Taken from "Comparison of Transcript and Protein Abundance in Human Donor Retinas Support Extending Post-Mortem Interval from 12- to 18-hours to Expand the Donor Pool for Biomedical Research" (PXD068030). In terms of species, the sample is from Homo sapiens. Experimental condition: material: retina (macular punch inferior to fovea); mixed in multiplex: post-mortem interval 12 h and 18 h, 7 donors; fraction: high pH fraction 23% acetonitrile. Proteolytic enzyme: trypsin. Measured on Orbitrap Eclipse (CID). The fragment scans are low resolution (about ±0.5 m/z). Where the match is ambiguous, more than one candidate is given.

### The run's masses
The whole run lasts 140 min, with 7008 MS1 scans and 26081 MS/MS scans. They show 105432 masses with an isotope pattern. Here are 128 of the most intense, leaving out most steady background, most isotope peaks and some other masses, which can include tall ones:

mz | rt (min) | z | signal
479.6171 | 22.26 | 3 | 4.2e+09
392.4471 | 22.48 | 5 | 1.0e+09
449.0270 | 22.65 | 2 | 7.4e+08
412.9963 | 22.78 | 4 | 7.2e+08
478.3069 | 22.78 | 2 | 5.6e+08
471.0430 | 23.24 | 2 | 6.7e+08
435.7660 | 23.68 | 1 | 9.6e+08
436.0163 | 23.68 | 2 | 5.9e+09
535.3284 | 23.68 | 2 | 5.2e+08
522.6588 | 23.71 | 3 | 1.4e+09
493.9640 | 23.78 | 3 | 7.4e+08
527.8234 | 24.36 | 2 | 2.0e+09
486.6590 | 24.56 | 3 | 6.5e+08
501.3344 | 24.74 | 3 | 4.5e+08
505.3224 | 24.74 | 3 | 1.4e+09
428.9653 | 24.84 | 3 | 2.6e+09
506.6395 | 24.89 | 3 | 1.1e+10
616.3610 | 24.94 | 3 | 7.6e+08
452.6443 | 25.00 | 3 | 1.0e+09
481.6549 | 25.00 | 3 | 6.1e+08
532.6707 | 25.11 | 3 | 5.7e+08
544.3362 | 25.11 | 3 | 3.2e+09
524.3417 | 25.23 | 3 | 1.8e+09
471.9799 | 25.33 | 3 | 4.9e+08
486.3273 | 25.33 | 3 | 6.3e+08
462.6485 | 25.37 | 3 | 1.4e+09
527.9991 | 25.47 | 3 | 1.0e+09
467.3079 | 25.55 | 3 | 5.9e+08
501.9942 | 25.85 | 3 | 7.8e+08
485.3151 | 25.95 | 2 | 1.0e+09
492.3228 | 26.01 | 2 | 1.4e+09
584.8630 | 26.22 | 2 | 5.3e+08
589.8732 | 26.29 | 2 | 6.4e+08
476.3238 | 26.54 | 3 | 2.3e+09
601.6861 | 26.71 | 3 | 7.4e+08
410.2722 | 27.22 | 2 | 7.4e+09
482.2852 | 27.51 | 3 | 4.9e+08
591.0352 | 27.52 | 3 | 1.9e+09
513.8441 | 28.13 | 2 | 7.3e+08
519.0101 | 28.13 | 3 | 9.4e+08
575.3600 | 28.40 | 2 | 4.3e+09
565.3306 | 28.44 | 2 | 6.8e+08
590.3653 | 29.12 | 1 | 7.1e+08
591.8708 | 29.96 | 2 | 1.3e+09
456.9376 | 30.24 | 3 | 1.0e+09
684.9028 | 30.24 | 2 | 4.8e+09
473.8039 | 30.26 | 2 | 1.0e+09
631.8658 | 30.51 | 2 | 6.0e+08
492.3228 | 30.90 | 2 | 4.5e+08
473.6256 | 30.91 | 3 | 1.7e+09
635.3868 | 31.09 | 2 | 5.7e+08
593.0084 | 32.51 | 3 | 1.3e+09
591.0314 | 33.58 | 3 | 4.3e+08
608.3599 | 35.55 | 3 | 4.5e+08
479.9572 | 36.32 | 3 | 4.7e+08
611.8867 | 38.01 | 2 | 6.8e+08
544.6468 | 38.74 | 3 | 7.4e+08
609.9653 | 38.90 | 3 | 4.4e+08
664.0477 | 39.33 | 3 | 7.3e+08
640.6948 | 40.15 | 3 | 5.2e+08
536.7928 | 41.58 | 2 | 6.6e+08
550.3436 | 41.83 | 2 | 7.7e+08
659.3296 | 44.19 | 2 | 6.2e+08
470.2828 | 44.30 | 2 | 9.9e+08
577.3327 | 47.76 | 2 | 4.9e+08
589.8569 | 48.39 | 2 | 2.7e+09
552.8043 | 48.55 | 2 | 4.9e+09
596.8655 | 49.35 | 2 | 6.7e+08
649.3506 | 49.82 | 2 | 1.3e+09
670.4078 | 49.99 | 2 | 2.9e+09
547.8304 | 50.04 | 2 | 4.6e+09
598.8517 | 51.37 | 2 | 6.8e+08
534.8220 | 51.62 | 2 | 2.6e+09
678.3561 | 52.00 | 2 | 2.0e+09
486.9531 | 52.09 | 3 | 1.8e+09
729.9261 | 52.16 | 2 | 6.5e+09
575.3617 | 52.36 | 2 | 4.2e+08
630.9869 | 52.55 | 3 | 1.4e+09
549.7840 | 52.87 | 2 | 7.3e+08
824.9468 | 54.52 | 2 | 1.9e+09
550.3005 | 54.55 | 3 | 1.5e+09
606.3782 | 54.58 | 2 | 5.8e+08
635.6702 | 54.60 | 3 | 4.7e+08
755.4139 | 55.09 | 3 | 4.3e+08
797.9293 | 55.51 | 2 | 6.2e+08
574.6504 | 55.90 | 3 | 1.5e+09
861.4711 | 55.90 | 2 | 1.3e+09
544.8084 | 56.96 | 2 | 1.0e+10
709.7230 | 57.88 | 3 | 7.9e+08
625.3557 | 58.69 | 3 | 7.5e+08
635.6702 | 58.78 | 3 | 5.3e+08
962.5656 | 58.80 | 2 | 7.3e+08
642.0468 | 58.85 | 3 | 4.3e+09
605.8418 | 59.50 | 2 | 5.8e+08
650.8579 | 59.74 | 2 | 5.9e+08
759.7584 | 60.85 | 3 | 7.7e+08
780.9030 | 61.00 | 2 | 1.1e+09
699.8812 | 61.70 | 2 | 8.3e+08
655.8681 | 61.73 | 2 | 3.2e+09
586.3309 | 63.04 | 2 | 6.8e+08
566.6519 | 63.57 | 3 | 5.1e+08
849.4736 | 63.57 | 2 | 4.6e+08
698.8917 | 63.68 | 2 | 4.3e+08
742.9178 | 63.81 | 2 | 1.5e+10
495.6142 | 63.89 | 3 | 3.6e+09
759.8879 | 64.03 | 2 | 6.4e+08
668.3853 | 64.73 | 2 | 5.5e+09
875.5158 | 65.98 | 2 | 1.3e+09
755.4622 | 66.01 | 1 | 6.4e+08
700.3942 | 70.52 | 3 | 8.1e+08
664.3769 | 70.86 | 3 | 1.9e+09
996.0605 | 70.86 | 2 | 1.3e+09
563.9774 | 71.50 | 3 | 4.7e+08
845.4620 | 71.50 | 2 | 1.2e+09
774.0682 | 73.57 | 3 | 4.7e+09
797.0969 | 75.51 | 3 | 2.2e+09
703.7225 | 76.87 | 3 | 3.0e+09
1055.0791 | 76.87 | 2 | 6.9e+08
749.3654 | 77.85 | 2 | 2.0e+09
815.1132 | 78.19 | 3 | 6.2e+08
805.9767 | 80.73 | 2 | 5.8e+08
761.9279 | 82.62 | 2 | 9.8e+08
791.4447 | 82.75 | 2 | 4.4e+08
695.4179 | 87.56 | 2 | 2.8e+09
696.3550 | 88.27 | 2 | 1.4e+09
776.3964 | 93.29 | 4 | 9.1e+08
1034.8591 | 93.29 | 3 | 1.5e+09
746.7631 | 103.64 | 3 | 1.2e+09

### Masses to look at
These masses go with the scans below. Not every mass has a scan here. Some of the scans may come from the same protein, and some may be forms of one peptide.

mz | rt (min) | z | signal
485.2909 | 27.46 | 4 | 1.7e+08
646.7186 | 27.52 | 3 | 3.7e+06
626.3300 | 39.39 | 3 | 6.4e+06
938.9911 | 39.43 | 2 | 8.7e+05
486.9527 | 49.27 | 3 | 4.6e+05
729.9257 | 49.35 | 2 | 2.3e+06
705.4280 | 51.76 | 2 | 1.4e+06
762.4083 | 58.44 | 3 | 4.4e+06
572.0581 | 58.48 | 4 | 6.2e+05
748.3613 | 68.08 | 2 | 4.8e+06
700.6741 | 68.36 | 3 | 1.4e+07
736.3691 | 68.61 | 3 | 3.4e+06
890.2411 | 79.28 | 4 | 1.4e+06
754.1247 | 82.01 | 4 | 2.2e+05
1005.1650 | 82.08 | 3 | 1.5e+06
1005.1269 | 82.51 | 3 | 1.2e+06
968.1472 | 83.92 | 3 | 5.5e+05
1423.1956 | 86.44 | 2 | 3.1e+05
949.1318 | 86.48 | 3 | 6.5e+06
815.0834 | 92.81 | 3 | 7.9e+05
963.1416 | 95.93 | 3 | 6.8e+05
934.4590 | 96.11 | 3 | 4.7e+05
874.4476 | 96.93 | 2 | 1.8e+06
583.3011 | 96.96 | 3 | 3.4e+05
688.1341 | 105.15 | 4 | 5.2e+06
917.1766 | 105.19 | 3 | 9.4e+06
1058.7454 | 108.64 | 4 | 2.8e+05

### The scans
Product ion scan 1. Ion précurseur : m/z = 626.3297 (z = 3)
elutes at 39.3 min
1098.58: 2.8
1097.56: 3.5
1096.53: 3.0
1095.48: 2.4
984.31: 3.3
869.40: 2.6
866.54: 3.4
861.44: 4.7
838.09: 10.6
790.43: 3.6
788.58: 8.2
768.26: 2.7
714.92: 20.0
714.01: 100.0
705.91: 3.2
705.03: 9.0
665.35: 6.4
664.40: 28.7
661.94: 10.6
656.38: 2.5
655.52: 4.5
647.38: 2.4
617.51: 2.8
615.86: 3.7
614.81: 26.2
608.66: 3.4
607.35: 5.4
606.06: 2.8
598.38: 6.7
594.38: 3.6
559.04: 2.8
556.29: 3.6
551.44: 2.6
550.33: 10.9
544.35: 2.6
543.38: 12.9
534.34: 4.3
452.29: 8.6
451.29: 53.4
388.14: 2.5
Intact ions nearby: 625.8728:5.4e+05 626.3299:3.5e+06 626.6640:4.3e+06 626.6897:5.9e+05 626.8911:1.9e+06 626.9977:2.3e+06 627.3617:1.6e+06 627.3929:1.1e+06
Proposed sequence: [+304.2071]-MTC[+57.0215]ATDTQNVK[+304.2071] 99%
Source protein: Guanine nucleotide-binding protein G(t) subunit alpha-1 (GNAT1, P11488) (or a close relative)
What each peak is:
mz,ion
714.01,b10^2+
451.29,y1
664.40,y3 or b9^2+
543.38,b7^2+
550.33,y2
661.94,y9-18^2+
705.03,b10-18^2+
452.29,y1 M+1
607.35,b8^2+
984.31,b6
768.26,b4
551.44,y2 M+1
869.40,b5
647.38,y3-17

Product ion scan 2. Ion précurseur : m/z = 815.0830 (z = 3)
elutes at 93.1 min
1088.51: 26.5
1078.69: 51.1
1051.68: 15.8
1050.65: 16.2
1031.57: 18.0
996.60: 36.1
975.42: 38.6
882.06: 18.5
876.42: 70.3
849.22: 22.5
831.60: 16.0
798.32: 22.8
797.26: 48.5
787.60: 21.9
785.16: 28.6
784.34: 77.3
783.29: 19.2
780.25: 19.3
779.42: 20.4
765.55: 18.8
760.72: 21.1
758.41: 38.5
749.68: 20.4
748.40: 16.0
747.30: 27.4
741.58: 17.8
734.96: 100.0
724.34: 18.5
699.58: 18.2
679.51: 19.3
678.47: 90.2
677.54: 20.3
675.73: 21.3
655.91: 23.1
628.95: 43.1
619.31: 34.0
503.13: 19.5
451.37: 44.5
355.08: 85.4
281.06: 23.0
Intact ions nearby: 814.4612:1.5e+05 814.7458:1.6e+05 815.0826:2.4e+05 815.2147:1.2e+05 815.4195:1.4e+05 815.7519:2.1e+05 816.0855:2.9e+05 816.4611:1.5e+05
Proposed sequence: [+304.2071]-IAALSAYDM[+15.9949]VLVEDDEVNR 90%
Source protein: Guanine nucleotide-binding protein G(t) subunit alpha-1 (GNAT1, P11488)
What each peak is:
mz,ion
734.96,b11^2+
678.47,b10^2+
784.34,b12^2+
876.42,y7
628.95,b9^2+
975.42,y8
747.30,y6
1088.51,y9
849.22,b13^2+
831.60,b6
748.40,y6 M+1

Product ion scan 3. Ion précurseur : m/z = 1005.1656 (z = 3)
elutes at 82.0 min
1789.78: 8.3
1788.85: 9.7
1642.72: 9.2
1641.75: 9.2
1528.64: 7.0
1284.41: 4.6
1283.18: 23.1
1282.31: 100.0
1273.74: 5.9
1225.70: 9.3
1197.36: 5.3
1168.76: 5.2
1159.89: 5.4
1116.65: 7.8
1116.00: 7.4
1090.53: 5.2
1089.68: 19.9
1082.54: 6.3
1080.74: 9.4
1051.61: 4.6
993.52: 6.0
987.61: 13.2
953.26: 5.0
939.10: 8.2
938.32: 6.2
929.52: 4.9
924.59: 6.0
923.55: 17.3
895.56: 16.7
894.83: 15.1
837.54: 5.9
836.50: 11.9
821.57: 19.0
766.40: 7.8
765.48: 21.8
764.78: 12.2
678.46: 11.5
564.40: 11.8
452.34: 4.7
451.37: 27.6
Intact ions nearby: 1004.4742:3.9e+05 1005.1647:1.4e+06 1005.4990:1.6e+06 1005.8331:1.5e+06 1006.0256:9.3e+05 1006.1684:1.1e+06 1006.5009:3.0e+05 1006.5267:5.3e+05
Proposed sequence: [+304.2071]-GLFSDEEDSEDLFSSQSASNLK[+304.2071] 99%
Source protein: WASH complex subunit 2C (WASHC2C, Q9Y4E1)
What each peak is:
mz,ion
1282.31,b21^2+
451.37,y1
765.48,y4
1089.68,b17^2+
821.57,b12^2+
923.55,y6
894.83,b13^2+
764.78,b11^2+
836.50,y5
564.40,y2
678.46,y3
1788.85,b13
1080.74,b17-18^2+
1225.70,y9
1641.75,b12
1642.72,b12 M+1
1789.78,b13 M+1
766.40,y4 M+1
1116.00,b18-18^2+
1528.64,b11
1082.54,b7
938.32,b14^2+
924.59,y6 M+1
837.54,y5 M+1
1168.76,b19^2+
929.52,b14-18^2+
452.34,y1 M+1
1051.61,y7

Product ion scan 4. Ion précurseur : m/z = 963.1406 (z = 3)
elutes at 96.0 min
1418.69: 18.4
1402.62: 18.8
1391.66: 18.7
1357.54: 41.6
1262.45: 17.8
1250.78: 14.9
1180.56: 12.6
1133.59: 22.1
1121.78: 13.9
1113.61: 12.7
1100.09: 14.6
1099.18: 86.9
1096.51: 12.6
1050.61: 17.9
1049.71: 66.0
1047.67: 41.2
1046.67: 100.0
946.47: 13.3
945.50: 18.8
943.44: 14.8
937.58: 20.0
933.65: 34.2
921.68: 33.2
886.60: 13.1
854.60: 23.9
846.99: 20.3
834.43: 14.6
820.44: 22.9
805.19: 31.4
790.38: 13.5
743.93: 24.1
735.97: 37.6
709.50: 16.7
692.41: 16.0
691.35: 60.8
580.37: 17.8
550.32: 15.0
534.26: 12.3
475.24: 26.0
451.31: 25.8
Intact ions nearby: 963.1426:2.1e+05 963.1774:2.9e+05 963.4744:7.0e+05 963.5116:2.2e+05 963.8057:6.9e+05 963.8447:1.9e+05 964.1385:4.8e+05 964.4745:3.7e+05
Proposed sequence: [+304.2071]-SSPDEPLTWQYVDQFVSESGGVR 90%
Source protein: Harmonin (USH1C, Q9Y6N9)
What each peak is:
mz,ion
1099.18,y19^2+ or b16^2+
1049.71,b15^2+
691.35,y7 or b4
1357.54,b22^2+
805.19,b11^2+
475.24,y5
451.31,a2
854.60,b12^2+
820.44,b5
1133.59,b17-18^2+
937.58,y9
1250.78,b19^2+
790.38,y8
1113.61,b8-18
1180.56,y11

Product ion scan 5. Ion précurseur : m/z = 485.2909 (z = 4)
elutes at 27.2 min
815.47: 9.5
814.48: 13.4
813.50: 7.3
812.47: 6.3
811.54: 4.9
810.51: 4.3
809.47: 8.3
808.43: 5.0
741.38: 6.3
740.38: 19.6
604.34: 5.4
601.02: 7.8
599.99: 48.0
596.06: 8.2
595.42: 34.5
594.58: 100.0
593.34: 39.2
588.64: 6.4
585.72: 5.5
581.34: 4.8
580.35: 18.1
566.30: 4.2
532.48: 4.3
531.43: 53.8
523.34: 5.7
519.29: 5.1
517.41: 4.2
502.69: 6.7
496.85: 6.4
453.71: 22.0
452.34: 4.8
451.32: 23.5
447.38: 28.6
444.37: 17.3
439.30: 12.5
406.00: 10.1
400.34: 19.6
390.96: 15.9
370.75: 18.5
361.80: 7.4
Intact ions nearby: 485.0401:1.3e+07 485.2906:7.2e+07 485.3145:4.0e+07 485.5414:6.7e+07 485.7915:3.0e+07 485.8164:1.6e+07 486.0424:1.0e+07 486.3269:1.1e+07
Proposed sequence: [+304.2071]-GVK[+304.2071]PAHC[+57.0215]EK[+304.2071] 99%
Source protein: Ketimine reductase mu-crystallin (CRYM, Q14894)
What each peak is:
mz,ion
531.43,b5^2+
599.99,b6^2+
447.38,b3^2+
451.32,y1
453.71,b7^3+
400.34,b6^3+
740.38,y3
370.75,y3^2+
580.35,y2
439.30,y4^2+
741.38,y3 M+1
523.34,y6^2+
581.34,y2 M+1
452.34,y1 M+1

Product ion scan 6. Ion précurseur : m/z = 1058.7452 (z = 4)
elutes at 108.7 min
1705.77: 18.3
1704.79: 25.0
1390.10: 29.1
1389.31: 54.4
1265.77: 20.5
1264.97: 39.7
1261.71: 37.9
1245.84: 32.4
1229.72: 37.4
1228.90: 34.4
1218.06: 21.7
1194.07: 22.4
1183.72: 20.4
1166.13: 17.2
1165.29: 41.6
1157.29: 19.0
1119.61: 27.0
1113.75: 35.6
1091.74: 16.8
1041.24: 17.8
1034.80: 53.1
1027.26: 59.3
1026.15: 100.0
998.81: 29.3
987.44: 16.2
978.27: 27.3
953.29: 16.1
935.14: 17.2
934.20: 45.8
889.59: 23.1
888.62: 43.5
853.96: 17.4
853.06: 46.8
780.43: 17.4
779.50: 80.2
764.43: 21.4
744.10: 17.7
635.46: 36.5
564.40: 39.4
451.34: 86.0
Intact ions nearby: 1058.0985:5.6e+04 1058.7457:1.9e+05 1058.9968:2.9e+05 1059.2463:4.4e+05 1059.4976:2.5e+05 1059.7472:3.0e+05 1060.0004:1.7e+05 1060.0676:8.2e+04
Proposed sequence: [+304.2071]-GAGC[+57.0215]SSEQFEEAFAQFDAEGDGTVDAENMLEALK[+304.2071] 90%
Source protein: Zinc finger ZZ-type and EF-hand domain-containing protein 1 (ZZEF1, O43149)
What each peak is:
mz,ion
1026.15,b16^2+
451.34,y1
779.50,b12^2+
1389.31,b24-18^2+
853.06,b13^2+
934.20,y15^2+
888.62,b14^2+
1165.29,y19^2+
1264.97,y21^2+
564.40,y2
635.46,y3
1228.90,y20^2+
998.81,y16^2+
1704.79,b13 or y28^2+
764.43,y4
1183.72,b19^2+
744.10,b11^2+
1091.74,y18^2+

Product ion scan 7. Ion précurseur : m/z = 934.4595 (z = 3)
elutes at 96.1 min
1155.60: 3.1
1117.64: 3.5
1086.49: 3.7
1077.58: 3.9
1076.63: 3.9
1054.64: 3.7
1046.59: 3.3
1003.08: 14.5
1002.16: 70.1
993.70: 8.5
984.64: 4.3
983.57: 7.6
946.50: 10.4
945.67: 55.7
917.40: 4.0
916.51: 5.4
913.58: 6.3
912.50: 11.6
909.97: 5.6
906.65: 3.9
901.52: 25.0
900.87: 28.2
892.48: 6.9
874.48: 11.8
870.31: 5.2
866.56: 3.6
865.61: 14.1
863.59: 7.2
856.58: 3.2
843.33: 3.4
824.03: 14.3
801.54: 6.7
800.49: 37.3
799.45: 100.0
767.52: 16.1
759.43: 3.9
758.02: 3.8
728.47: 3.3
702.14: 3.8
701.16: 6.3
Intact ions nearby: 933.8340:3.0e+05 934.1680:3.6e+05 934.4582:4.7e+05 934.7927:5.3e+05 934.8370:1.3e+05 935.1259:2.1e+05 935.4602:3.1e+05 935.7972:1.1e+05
Proposed sequence: [+304.2071]-ANC[+47.9847]SDNEFTQALTAAIPPESLTR 35%
Source protein: MICOS complex subunit MIC60 (IMMT, Q16891), if the peptide is right
What each peak is:
mz,ion
799.45,y7
1002.16,b16^2+
945.67,b15^2+
800.49,y7 M+1
900.87,b14-18^2+
767.52,b11^2+
824.03,b12^2+
865.61,b13-18^2+
874.48,b13^2+
912.50,y8
983.57,y9
913.58,y8 M+1
984.64,y9 M+1
1054.64,y10
1086.49,b7
843.33,b5
728.47,b4
1155.60,y11

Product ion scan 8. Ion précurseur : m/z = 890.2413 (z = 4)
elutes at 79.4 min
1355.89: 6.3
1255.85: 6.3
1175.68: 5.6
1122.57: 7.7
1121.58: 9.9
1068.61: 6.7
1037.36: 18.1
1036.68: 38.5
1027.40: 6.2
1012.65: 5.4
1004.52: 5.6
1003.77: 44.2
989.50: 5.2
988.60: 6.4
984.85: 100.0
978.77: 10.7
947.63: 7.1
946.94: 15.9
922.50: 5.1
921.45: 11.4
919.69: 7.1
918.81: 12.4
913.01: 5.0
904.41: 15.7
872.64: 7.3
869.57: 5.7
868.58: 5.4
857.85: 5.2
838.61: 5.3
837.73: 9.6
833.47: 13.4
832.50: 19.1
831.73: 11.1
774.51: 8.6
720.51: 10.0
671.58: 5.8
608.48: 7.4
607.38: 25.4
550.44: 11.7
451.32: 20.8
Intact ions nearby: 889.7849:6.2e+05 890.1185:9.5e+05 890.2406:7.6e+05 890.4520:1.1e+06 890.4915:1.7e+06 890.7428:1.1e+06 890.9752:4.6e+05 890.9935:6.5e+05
Proposed sequence: [+304.2071]-ETVSEAPPLLFSDEEEK[+304.2071]EAQLGVK[+304.2071] 90%
Source protein: WASH complex subunit 2C (WASHC2C, Q9Y4E1) (or a close relative)
What each peak is:
mz,ion
607.38,y3
451.32,y1
832.50,b5-18
550.44,y2
921.45,b6
720.51,y4
608.48,y3 M+1
1355.89,b19^2+
1255.85,b17^2+
922.50,b6 M+1

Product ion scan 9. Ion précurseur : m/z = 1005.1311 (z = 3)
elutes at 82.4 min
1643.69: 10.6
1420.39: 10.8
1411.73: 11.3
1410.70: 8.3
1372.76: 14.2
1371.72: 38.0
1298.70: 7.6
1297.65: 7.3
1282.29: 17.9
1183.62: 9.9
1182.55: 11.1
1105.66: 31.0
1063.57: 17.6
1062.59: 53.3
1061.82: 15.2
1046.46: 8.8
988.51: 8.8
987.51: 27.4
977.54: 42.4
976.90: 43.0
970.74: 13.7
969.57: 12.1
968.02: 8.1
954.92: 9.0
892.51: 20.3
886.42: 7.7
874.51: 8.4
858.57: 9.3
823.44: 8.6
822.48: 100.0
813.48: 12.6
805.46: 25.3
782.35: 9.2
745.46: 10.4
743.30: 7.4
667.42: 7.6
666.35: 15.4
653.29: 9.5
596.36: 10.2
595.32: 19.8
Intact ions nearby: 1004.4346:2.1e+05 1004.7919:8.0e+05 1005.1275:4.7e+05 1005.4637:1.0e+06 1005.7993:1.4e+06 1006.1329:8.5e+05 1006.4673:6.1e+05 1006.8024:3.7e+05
Proposed sequence: [+304.2071]-YC[+57.0215]DLLNVDISC[+57.0215]DGC[+57.0215]DEIAPWHR as its M+1 isotope 90%
Source protein: Zinc finger ZZ-type and EF-hand domain-containing protein 1 (ZZEF1, O43149)
What each peak is:
mz,ion
595.32,y4
666.35,y5
969.57,b5
1182.55,b7
596.36,y4 M+1
858.57,y14^2+
1410.70,b9
667.42,y5 M+1
743.30,b3
1297.65,b8

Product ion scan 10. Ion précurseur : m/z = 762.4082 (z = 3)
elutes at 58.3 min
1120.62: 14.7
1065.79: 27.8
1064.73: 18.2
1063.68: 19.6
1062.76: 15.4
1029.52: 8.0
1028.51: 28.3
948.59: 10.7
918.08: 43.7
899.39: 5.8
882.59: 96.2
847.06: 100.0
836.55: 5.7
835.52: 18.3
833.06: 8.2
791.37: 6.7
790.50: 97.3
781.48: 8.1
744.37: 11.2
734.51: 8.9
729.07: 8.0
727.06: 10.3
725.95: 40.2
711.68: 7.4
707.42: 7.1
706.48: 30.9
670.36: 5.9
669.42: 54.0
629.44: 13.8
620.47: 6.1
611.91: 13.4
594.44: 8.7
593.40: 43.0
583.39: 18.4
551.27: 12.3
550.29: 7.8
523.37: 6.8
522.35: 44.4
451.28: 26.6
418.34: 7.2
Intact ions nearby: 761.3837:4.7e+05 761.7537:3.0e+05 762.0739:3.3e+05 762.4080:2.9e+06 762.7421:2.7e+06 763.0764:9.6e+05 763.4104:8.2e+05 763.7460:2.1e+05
Proposed sequence: [+304.2071]-ASYC[+57.0215]IEHGDLELAAK[+304.2071] 99%
Source protein: MICOS complex subunit MIC60 (IMMT, Q16891)
What each peak is:
mz,ion
847.06,b12^2+
790.50,b11^2+
882.59,b13^2+
669.42,b9^2+
522.35,y2
918.08,b14^2+
593.40,y3
725.95,b10^2+
706.48,y4
1028.51,b6
451.28,y1
1063.68,y7
583.39,b7^2+
835.52,y5
1120.62,y8
629.44,y9^2+
611.91,b8^2+
948.59,y6
594.44,y3 M+1
781.48,b11-18^2+
1029.52,b6 M+1
418.34,y5^2+
707.42,y4 M+1
620.47,y9-18^2+
899.39,b5
836.55,y5 M+1

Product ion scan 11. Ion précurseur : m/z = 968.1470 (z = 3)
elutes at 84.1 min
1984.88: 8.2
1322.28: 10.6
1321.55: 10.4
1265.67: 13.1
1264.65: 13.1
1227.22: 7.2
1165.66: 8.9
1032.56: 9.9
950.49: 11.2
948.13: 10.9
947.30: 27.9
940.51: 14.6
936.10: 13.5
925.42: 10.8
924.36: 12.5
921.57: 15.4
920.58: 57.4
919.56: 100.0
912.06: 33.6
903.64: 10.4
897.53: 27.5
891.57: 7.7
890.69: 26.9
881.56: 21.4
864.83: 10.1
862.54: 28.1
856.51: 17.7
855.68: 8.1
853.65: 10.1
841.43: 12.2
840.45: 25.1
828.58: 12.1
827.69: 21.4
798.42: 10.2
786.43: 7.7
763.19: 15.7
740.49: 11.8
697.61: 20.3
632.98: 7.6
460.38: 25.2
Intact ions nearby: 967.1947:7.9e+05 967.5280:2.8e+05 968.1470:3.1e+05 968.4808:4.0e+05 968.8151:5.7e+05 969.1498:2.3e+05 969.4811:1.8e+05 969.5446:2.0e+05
Proposed sequence: [+304.2071]-YEGWPEVVEMEGC[+57.0215]IPQK[+304.2071]QD 90%
Source protein: Protein FAM3C (FAM3C, Q92520)
What each peak is:
mz,ion
919.56,y5
920.58,y5 M+1
460.38,y5^2+
840.45,b4
827.69,b11^2+
697.61,b9^2+
763.19,b10^2+
936.10,b13^2+
1264.65,b8
1265.67,b8 M+1
841.43,b4 M+1
1321.55,b17^2+
1032.56,y6
1165.66,b7
855.68,b12^2+
632.98,b8^2+

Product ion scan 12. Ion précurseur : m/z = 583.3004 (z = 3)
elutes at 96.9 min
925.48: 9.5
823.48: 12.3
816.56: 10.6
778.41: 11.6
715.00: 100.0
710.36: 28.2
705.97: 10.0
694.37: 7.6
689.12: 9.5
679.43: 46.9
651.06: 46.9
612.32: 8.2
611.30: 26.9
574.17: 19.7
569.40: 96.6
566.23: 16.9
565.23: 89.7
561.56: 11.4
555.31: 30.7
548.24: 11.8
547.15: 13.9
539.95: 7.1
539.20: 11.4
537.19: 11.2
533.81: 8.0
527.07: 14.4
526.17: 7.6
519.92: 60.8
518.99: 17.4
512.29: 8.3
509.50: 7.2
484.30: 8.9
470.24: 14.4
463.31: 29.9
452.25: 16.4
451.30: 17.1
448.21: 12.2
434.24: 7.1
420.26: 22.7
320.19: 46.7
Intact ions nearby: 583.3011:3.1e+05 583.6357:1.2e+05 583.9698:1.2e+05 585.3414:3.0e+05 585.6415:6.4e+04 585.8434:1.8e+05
Proposed sequence: [+304.2071]-DEGTAFLVYGAPGF 90%
Source protein: Cholinesterase (BCHE, P06276)
What each peak is:
mz,ion
715.00,b11^2+
569.40,b8^2+
519.92,b7^2+
651.06,b9^2+
679.43,b10^2+
320.19,y3
710.36,y7
611.30,y6
420.26,b1
823.48,y8
448.21,y5
778.41,b5
705.97,b11-18^2+
925.48,b6
612.32,y6 M+1

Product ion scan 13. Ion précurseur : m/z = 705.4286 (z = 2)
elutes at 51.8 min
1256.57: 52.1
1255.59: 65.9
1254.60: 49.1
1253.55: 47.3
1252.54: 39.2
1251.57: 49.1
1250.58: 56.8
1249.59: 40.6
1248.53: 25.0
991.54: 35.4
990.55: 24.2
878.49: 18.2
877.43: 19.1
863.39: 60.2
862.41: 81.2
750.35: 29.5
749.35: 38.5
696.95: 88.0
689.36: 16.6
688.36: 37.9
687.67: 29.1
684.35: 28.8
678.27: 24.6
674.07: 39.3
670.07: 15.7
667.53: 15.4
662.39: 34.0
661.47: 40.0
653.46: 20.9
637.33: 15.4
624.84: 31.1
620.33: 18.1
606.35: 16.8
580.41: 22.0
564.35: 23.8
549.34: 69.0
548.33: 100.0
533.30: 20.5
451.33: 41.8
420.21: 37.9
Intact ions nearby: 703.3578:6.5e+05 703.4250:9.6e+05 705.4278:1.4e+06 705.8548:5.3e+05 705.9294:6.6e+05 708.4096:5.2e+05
Proposed sequence: [+304.2071]-DLSELPK[+304.2071] 80%; alternatively [+304.2071]-DISELPK[+304.2071] 15%
Source protein: Probable ATP-dependent RNA helicase DDX17 (DDX17, Q92841) (or a close relative)
What each peak is under the best match:
mz,ion
548.33,y2
862.41,b5
451.33,y1
661.47,y3
749.35,b4
420.21,b1
990.55,y6
533.30,b2
877.43,y5
620.33,b3

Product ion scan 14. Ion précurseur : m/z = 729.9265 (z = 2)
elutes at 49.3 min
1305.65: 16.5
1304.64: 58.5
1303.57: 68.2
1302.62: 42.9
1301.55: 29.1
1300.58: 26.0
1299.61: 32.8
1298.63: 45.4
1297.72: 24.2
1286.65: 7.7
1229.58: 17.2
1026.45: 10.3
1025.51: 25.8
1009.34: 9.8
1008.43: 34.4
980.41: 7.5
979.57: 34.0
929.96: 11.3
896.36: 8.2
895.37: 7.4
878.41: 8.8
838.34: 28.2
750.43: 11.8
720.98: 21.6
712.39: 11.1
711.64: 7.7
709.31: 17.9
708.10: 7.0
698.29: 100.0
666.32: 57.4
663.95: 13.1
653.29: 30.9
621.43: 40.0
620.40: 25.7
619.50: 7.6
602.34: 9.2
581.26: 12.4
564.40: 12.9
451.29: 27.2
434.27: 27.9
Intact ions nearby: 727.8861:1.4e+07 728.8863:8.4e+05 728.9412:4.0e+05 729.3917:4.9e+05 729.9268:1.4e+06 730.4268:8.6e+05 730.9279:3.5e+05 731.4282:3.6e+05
Proposed sequence: [+304.2071]-EFQEGLK[+304.2071] 99%
Source protein: Cholinesterase (BCHE, P06276)
What each peak is:
mz,ion
621.43,y3
1008.43,b6
838.34,b4
434.27,b1 or y1-17
451.29,y1
1025.51,y6
720.98,prec-18^2+
709.31,b3
564.40,y2
581.26,b2
750.43,y4
1026.45,y6 M+1
1009.34,b6 M+1
878.41,y5 or b5-17
895.37,b5

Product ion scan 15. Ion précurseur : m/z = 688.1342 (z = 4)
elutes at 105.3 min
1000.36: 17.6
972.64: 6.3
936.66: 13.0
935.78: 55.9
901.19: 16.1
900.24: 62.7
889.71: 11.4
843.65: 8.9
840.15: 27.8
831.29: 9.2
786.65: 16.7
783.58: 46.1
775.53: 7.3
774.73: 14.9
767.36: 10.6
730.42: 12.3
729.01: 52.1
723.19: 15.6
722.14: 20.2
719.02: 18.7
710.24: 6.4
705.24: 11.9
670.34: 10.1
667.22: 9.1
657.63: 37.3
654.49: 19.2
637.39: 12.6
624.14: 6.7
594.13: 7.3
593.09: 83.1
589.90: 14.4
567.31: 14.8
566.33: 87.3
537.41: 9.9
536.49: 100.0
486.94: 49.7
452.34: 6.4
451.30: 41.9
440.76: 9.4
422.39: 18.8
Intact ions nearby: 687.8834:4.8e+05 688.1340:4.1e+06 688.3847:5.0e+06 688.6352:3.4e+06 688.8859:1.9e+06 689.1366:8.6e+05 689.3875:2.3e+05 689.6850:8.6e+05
Proposed sequence: [+304.2071]-VAIAALEVLEEENLAENADK[+304.2071] 99%
Source protein: Ornithine aminotransferase, mitochondrial (OAT, P04181)
What each peak is:
mz,ion
536.49,b8^2+
566.33,y2
900.24,b14^2+
935.78,b15^2+
783.58,y11^2+
451.30,y1
657.63,b10^2+
840.15,y12^2+
722.14,b11^2+
654.49,y9^2+
719.02,y10^2+
1000.36,b16^2+
786.65,b12^2+
567.31,y2 M+1
589.90,y8^2+
637.39,y3
730.42,b5
889.71,y13^2+
440.76,y5^2+
843.65,b13^2+ or b6
452.34,y1 M+1
972.64,b7

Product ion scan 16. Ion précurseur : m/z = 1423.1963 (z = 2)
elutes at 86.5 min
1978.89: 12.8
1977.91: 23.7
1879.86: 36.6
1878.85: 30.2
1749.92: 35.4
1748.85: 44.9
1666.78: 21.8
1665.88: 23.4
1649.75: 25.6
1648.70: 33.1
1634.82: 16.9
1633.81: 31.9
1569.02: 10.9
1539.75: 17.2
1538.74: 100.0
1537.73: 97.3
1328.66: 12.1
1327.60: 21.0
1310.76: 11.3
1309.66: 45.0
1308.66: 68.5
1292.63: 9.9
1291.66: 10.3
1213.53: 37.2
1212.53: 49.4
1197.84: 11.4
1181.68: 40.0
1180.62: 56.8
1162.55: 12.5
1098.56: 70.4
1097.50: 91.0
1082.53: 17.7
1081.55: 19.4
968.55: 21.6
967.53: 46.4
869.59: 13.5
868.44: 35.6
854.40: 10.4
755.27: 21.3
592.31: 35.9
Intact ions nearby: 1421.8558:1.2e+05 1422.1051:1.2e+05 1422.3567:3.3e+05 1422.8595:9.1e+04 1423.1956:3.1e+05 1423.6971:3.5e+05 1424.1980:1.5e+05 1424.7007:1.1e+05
Proposed sequence: [+304.2071]-DGDYIVNVQPIDDGWMYGTVQR 99%
Source protein: Isoform 2 of Nebulette (NEBL, O76041-2) (or a close relative)
What each peak is:
mz,ion
1538.74,y13 M+1
1537.73,y13
1097.50,y9
1098.56,y9 M+1
1308.66,b9
1180.62,b8
1212.53,y10
967.53,b6
1309.66,b9 M+1
1748.85,b13
1181.68,b8 M+1
1213.53,y10 M+1
1879.86,y16 M+1
592.31,b3
868.44,b5
1749.92,b13 M+1
1648.70,y14-17
1633.81,b12
1878.85,y16
1649.75,y14-17 M+1
1977.91,y17
1665.88,y14
1666.78,y14 M+1
968.55,b6 M+1
755.27,b4
1327.60,y11
1081.55,b7
1634.82,b12 M+1
869.59,b5 M+1
1978.89,y17 M+1
1162.55,b8-18
1328.66,y11 M+1
854.40,y7
1291.66,b9-17
1292.63,b9-17 M+1

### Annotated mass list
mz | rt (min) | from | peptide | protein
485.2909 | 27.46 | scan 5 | [+304.2071]-GVK[+304.2071]PAHC[+57.0215]EK[+304.2071] | CRYM
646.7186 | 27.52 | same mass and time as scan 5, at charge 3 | [+304.2071]-GVK[+304.2071]PAHC[+57.0215]EK[+304.2071] | CRYM
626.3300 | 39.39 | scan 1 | [+304.2071]-MTC[+57.0215]ATDTQNVK[+304.2071] | GNAT1 (or a close relative)
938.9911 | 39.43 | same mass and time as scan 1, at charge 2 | [+304.2071]-MTC[+57.0215]ATDTQNVK[+304.2071] | GNAT1 (or a close relative)
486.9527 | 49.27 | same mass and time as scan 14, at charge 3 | [+304.2071]-EFQEGLK[+304.2071] | BCHE
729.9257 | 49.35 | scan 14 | [+304.2071]-EFQEGLK[+304.2071] | BCHE
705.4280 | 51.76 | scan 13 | [+304.2071]-DLSELPK[+304.2071] (I or L uncertain) | DDX17 (or a close relative)
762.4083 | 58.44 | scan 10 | [+304.2071]-ASYC[+57.0215]IEHGDLELAAK[+304.2071] | IMMT
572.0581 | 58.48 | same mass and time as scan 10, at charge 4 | [+304.2071]-ASYC[+57.0215]IEHGDLELAAK[+304.2071] | IMMT
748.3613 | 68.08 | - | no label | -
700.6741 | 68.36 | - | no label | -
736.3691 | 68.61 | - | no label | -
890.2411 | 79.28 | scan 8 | [+304.2071]-ETVSEAPPLLFSDEEEK[+304.2071]EAQLGVK[+304.2071] | WASHC2C (or a close relative)
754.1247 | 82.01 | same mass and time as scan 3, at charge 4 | [+304.2071]-GLFSDEEDSEDLFSSQSASNLK[+304.2071] | WASHC2C
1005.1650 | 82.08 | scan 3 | [+304.2071]-GLFSDEEDSEDLFSSQSASNLK[+304.2071] | WASHC2C
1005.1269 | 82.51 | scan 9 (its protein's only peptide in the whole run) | [+304.2071]-YC[+57.0215]DLLNVDISC[+57.0215]DGC[+57.0215]DEIAPWHR as its M+1 isotope | ZZEF1 (rests on one peptide)
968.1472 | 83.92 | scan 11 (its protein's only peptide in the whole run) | [+304.2071]-YEGWPEVVEMEGC[+57.0215]IPQK[+304.2071]QD | FAM3C (rests on one peptide)
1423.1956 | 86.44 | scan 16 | [+304.2071]-DGDYIVNVQPIDDGWMYGTVQR | NEBL (or a close relative)
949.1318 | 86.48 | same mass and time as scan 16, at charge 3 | [+304.2071]-DGDYIVNVQPIDDGWMYGTVQR | NEBL (or a close relative)
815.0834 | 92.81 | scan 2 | [+304.2071]-IAALSAYDM[+15.9949]VLVEDDEVNR | GNAT1
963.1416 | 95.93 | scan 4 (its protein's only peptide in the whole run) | [+304.2071]-SSPDEPLTWQYVDQFVSESGGVR | USH1C (rests on one peptide)
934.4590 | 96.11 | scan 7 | [+304.2071]-ANC[+47.9847]SDNEFTQALTAAIPPESLTR (only a guess) | IMMT, if the peptide is right
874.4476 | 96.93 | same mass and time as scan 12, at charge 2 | [+304.2071]-DEGTAFLVYGAPGF | BCHE
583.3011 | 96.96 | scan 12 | [+304.2071]-DEGTAFLVYGAPGF | BCHE
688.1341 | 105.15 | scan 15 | [+304.2071]-VAIAALEVLEEENLAENADK[+304.2071] | OAT
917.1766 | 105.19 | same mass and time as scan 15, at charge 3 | [+304.2071]-VAIAALEVLEEENLAENADK[+304.2071] | OAT
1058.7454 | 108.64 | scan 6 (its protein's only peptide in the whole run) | [+304.2071]-GAGC[+57.0215]SSEQFEEAFAQFDAEGDGTVDAENMLEALK[+304.2071] | ZZEF1 (rests on one peptide)

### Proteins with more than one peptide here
- Scans 1 and 2: 2 peptides of Guanine nucleotide-binding protein G(t) subunit alpha-1 (GNAT1, P11488). These scans cover residues 220-238 and 319-329 of its 350 residues. 1 of the peptides could also come from a close relative.
- Scans 3 and 8: 2 peptides of WASH complex subunit 2C (WASHC2C, Q9Y4E1). These scans cover residues 536-557 and 717-740 of its 1341 residues. 1 of the peptides could also come from a close relative.
- Scans 6 and 9: 2 peptides of Zinc finger ZZ-type and EF-hand domain-containing protein 1 (ZZEF1, O43149). These scans cover residues 108-141 and 1773-1794 of its 2961 residues.
- Scans 12 and 14: 2 peptides of Cholinesterase (BCHE, P06276). These scans cover residues 352-365 and 377-383 of its 602 residues.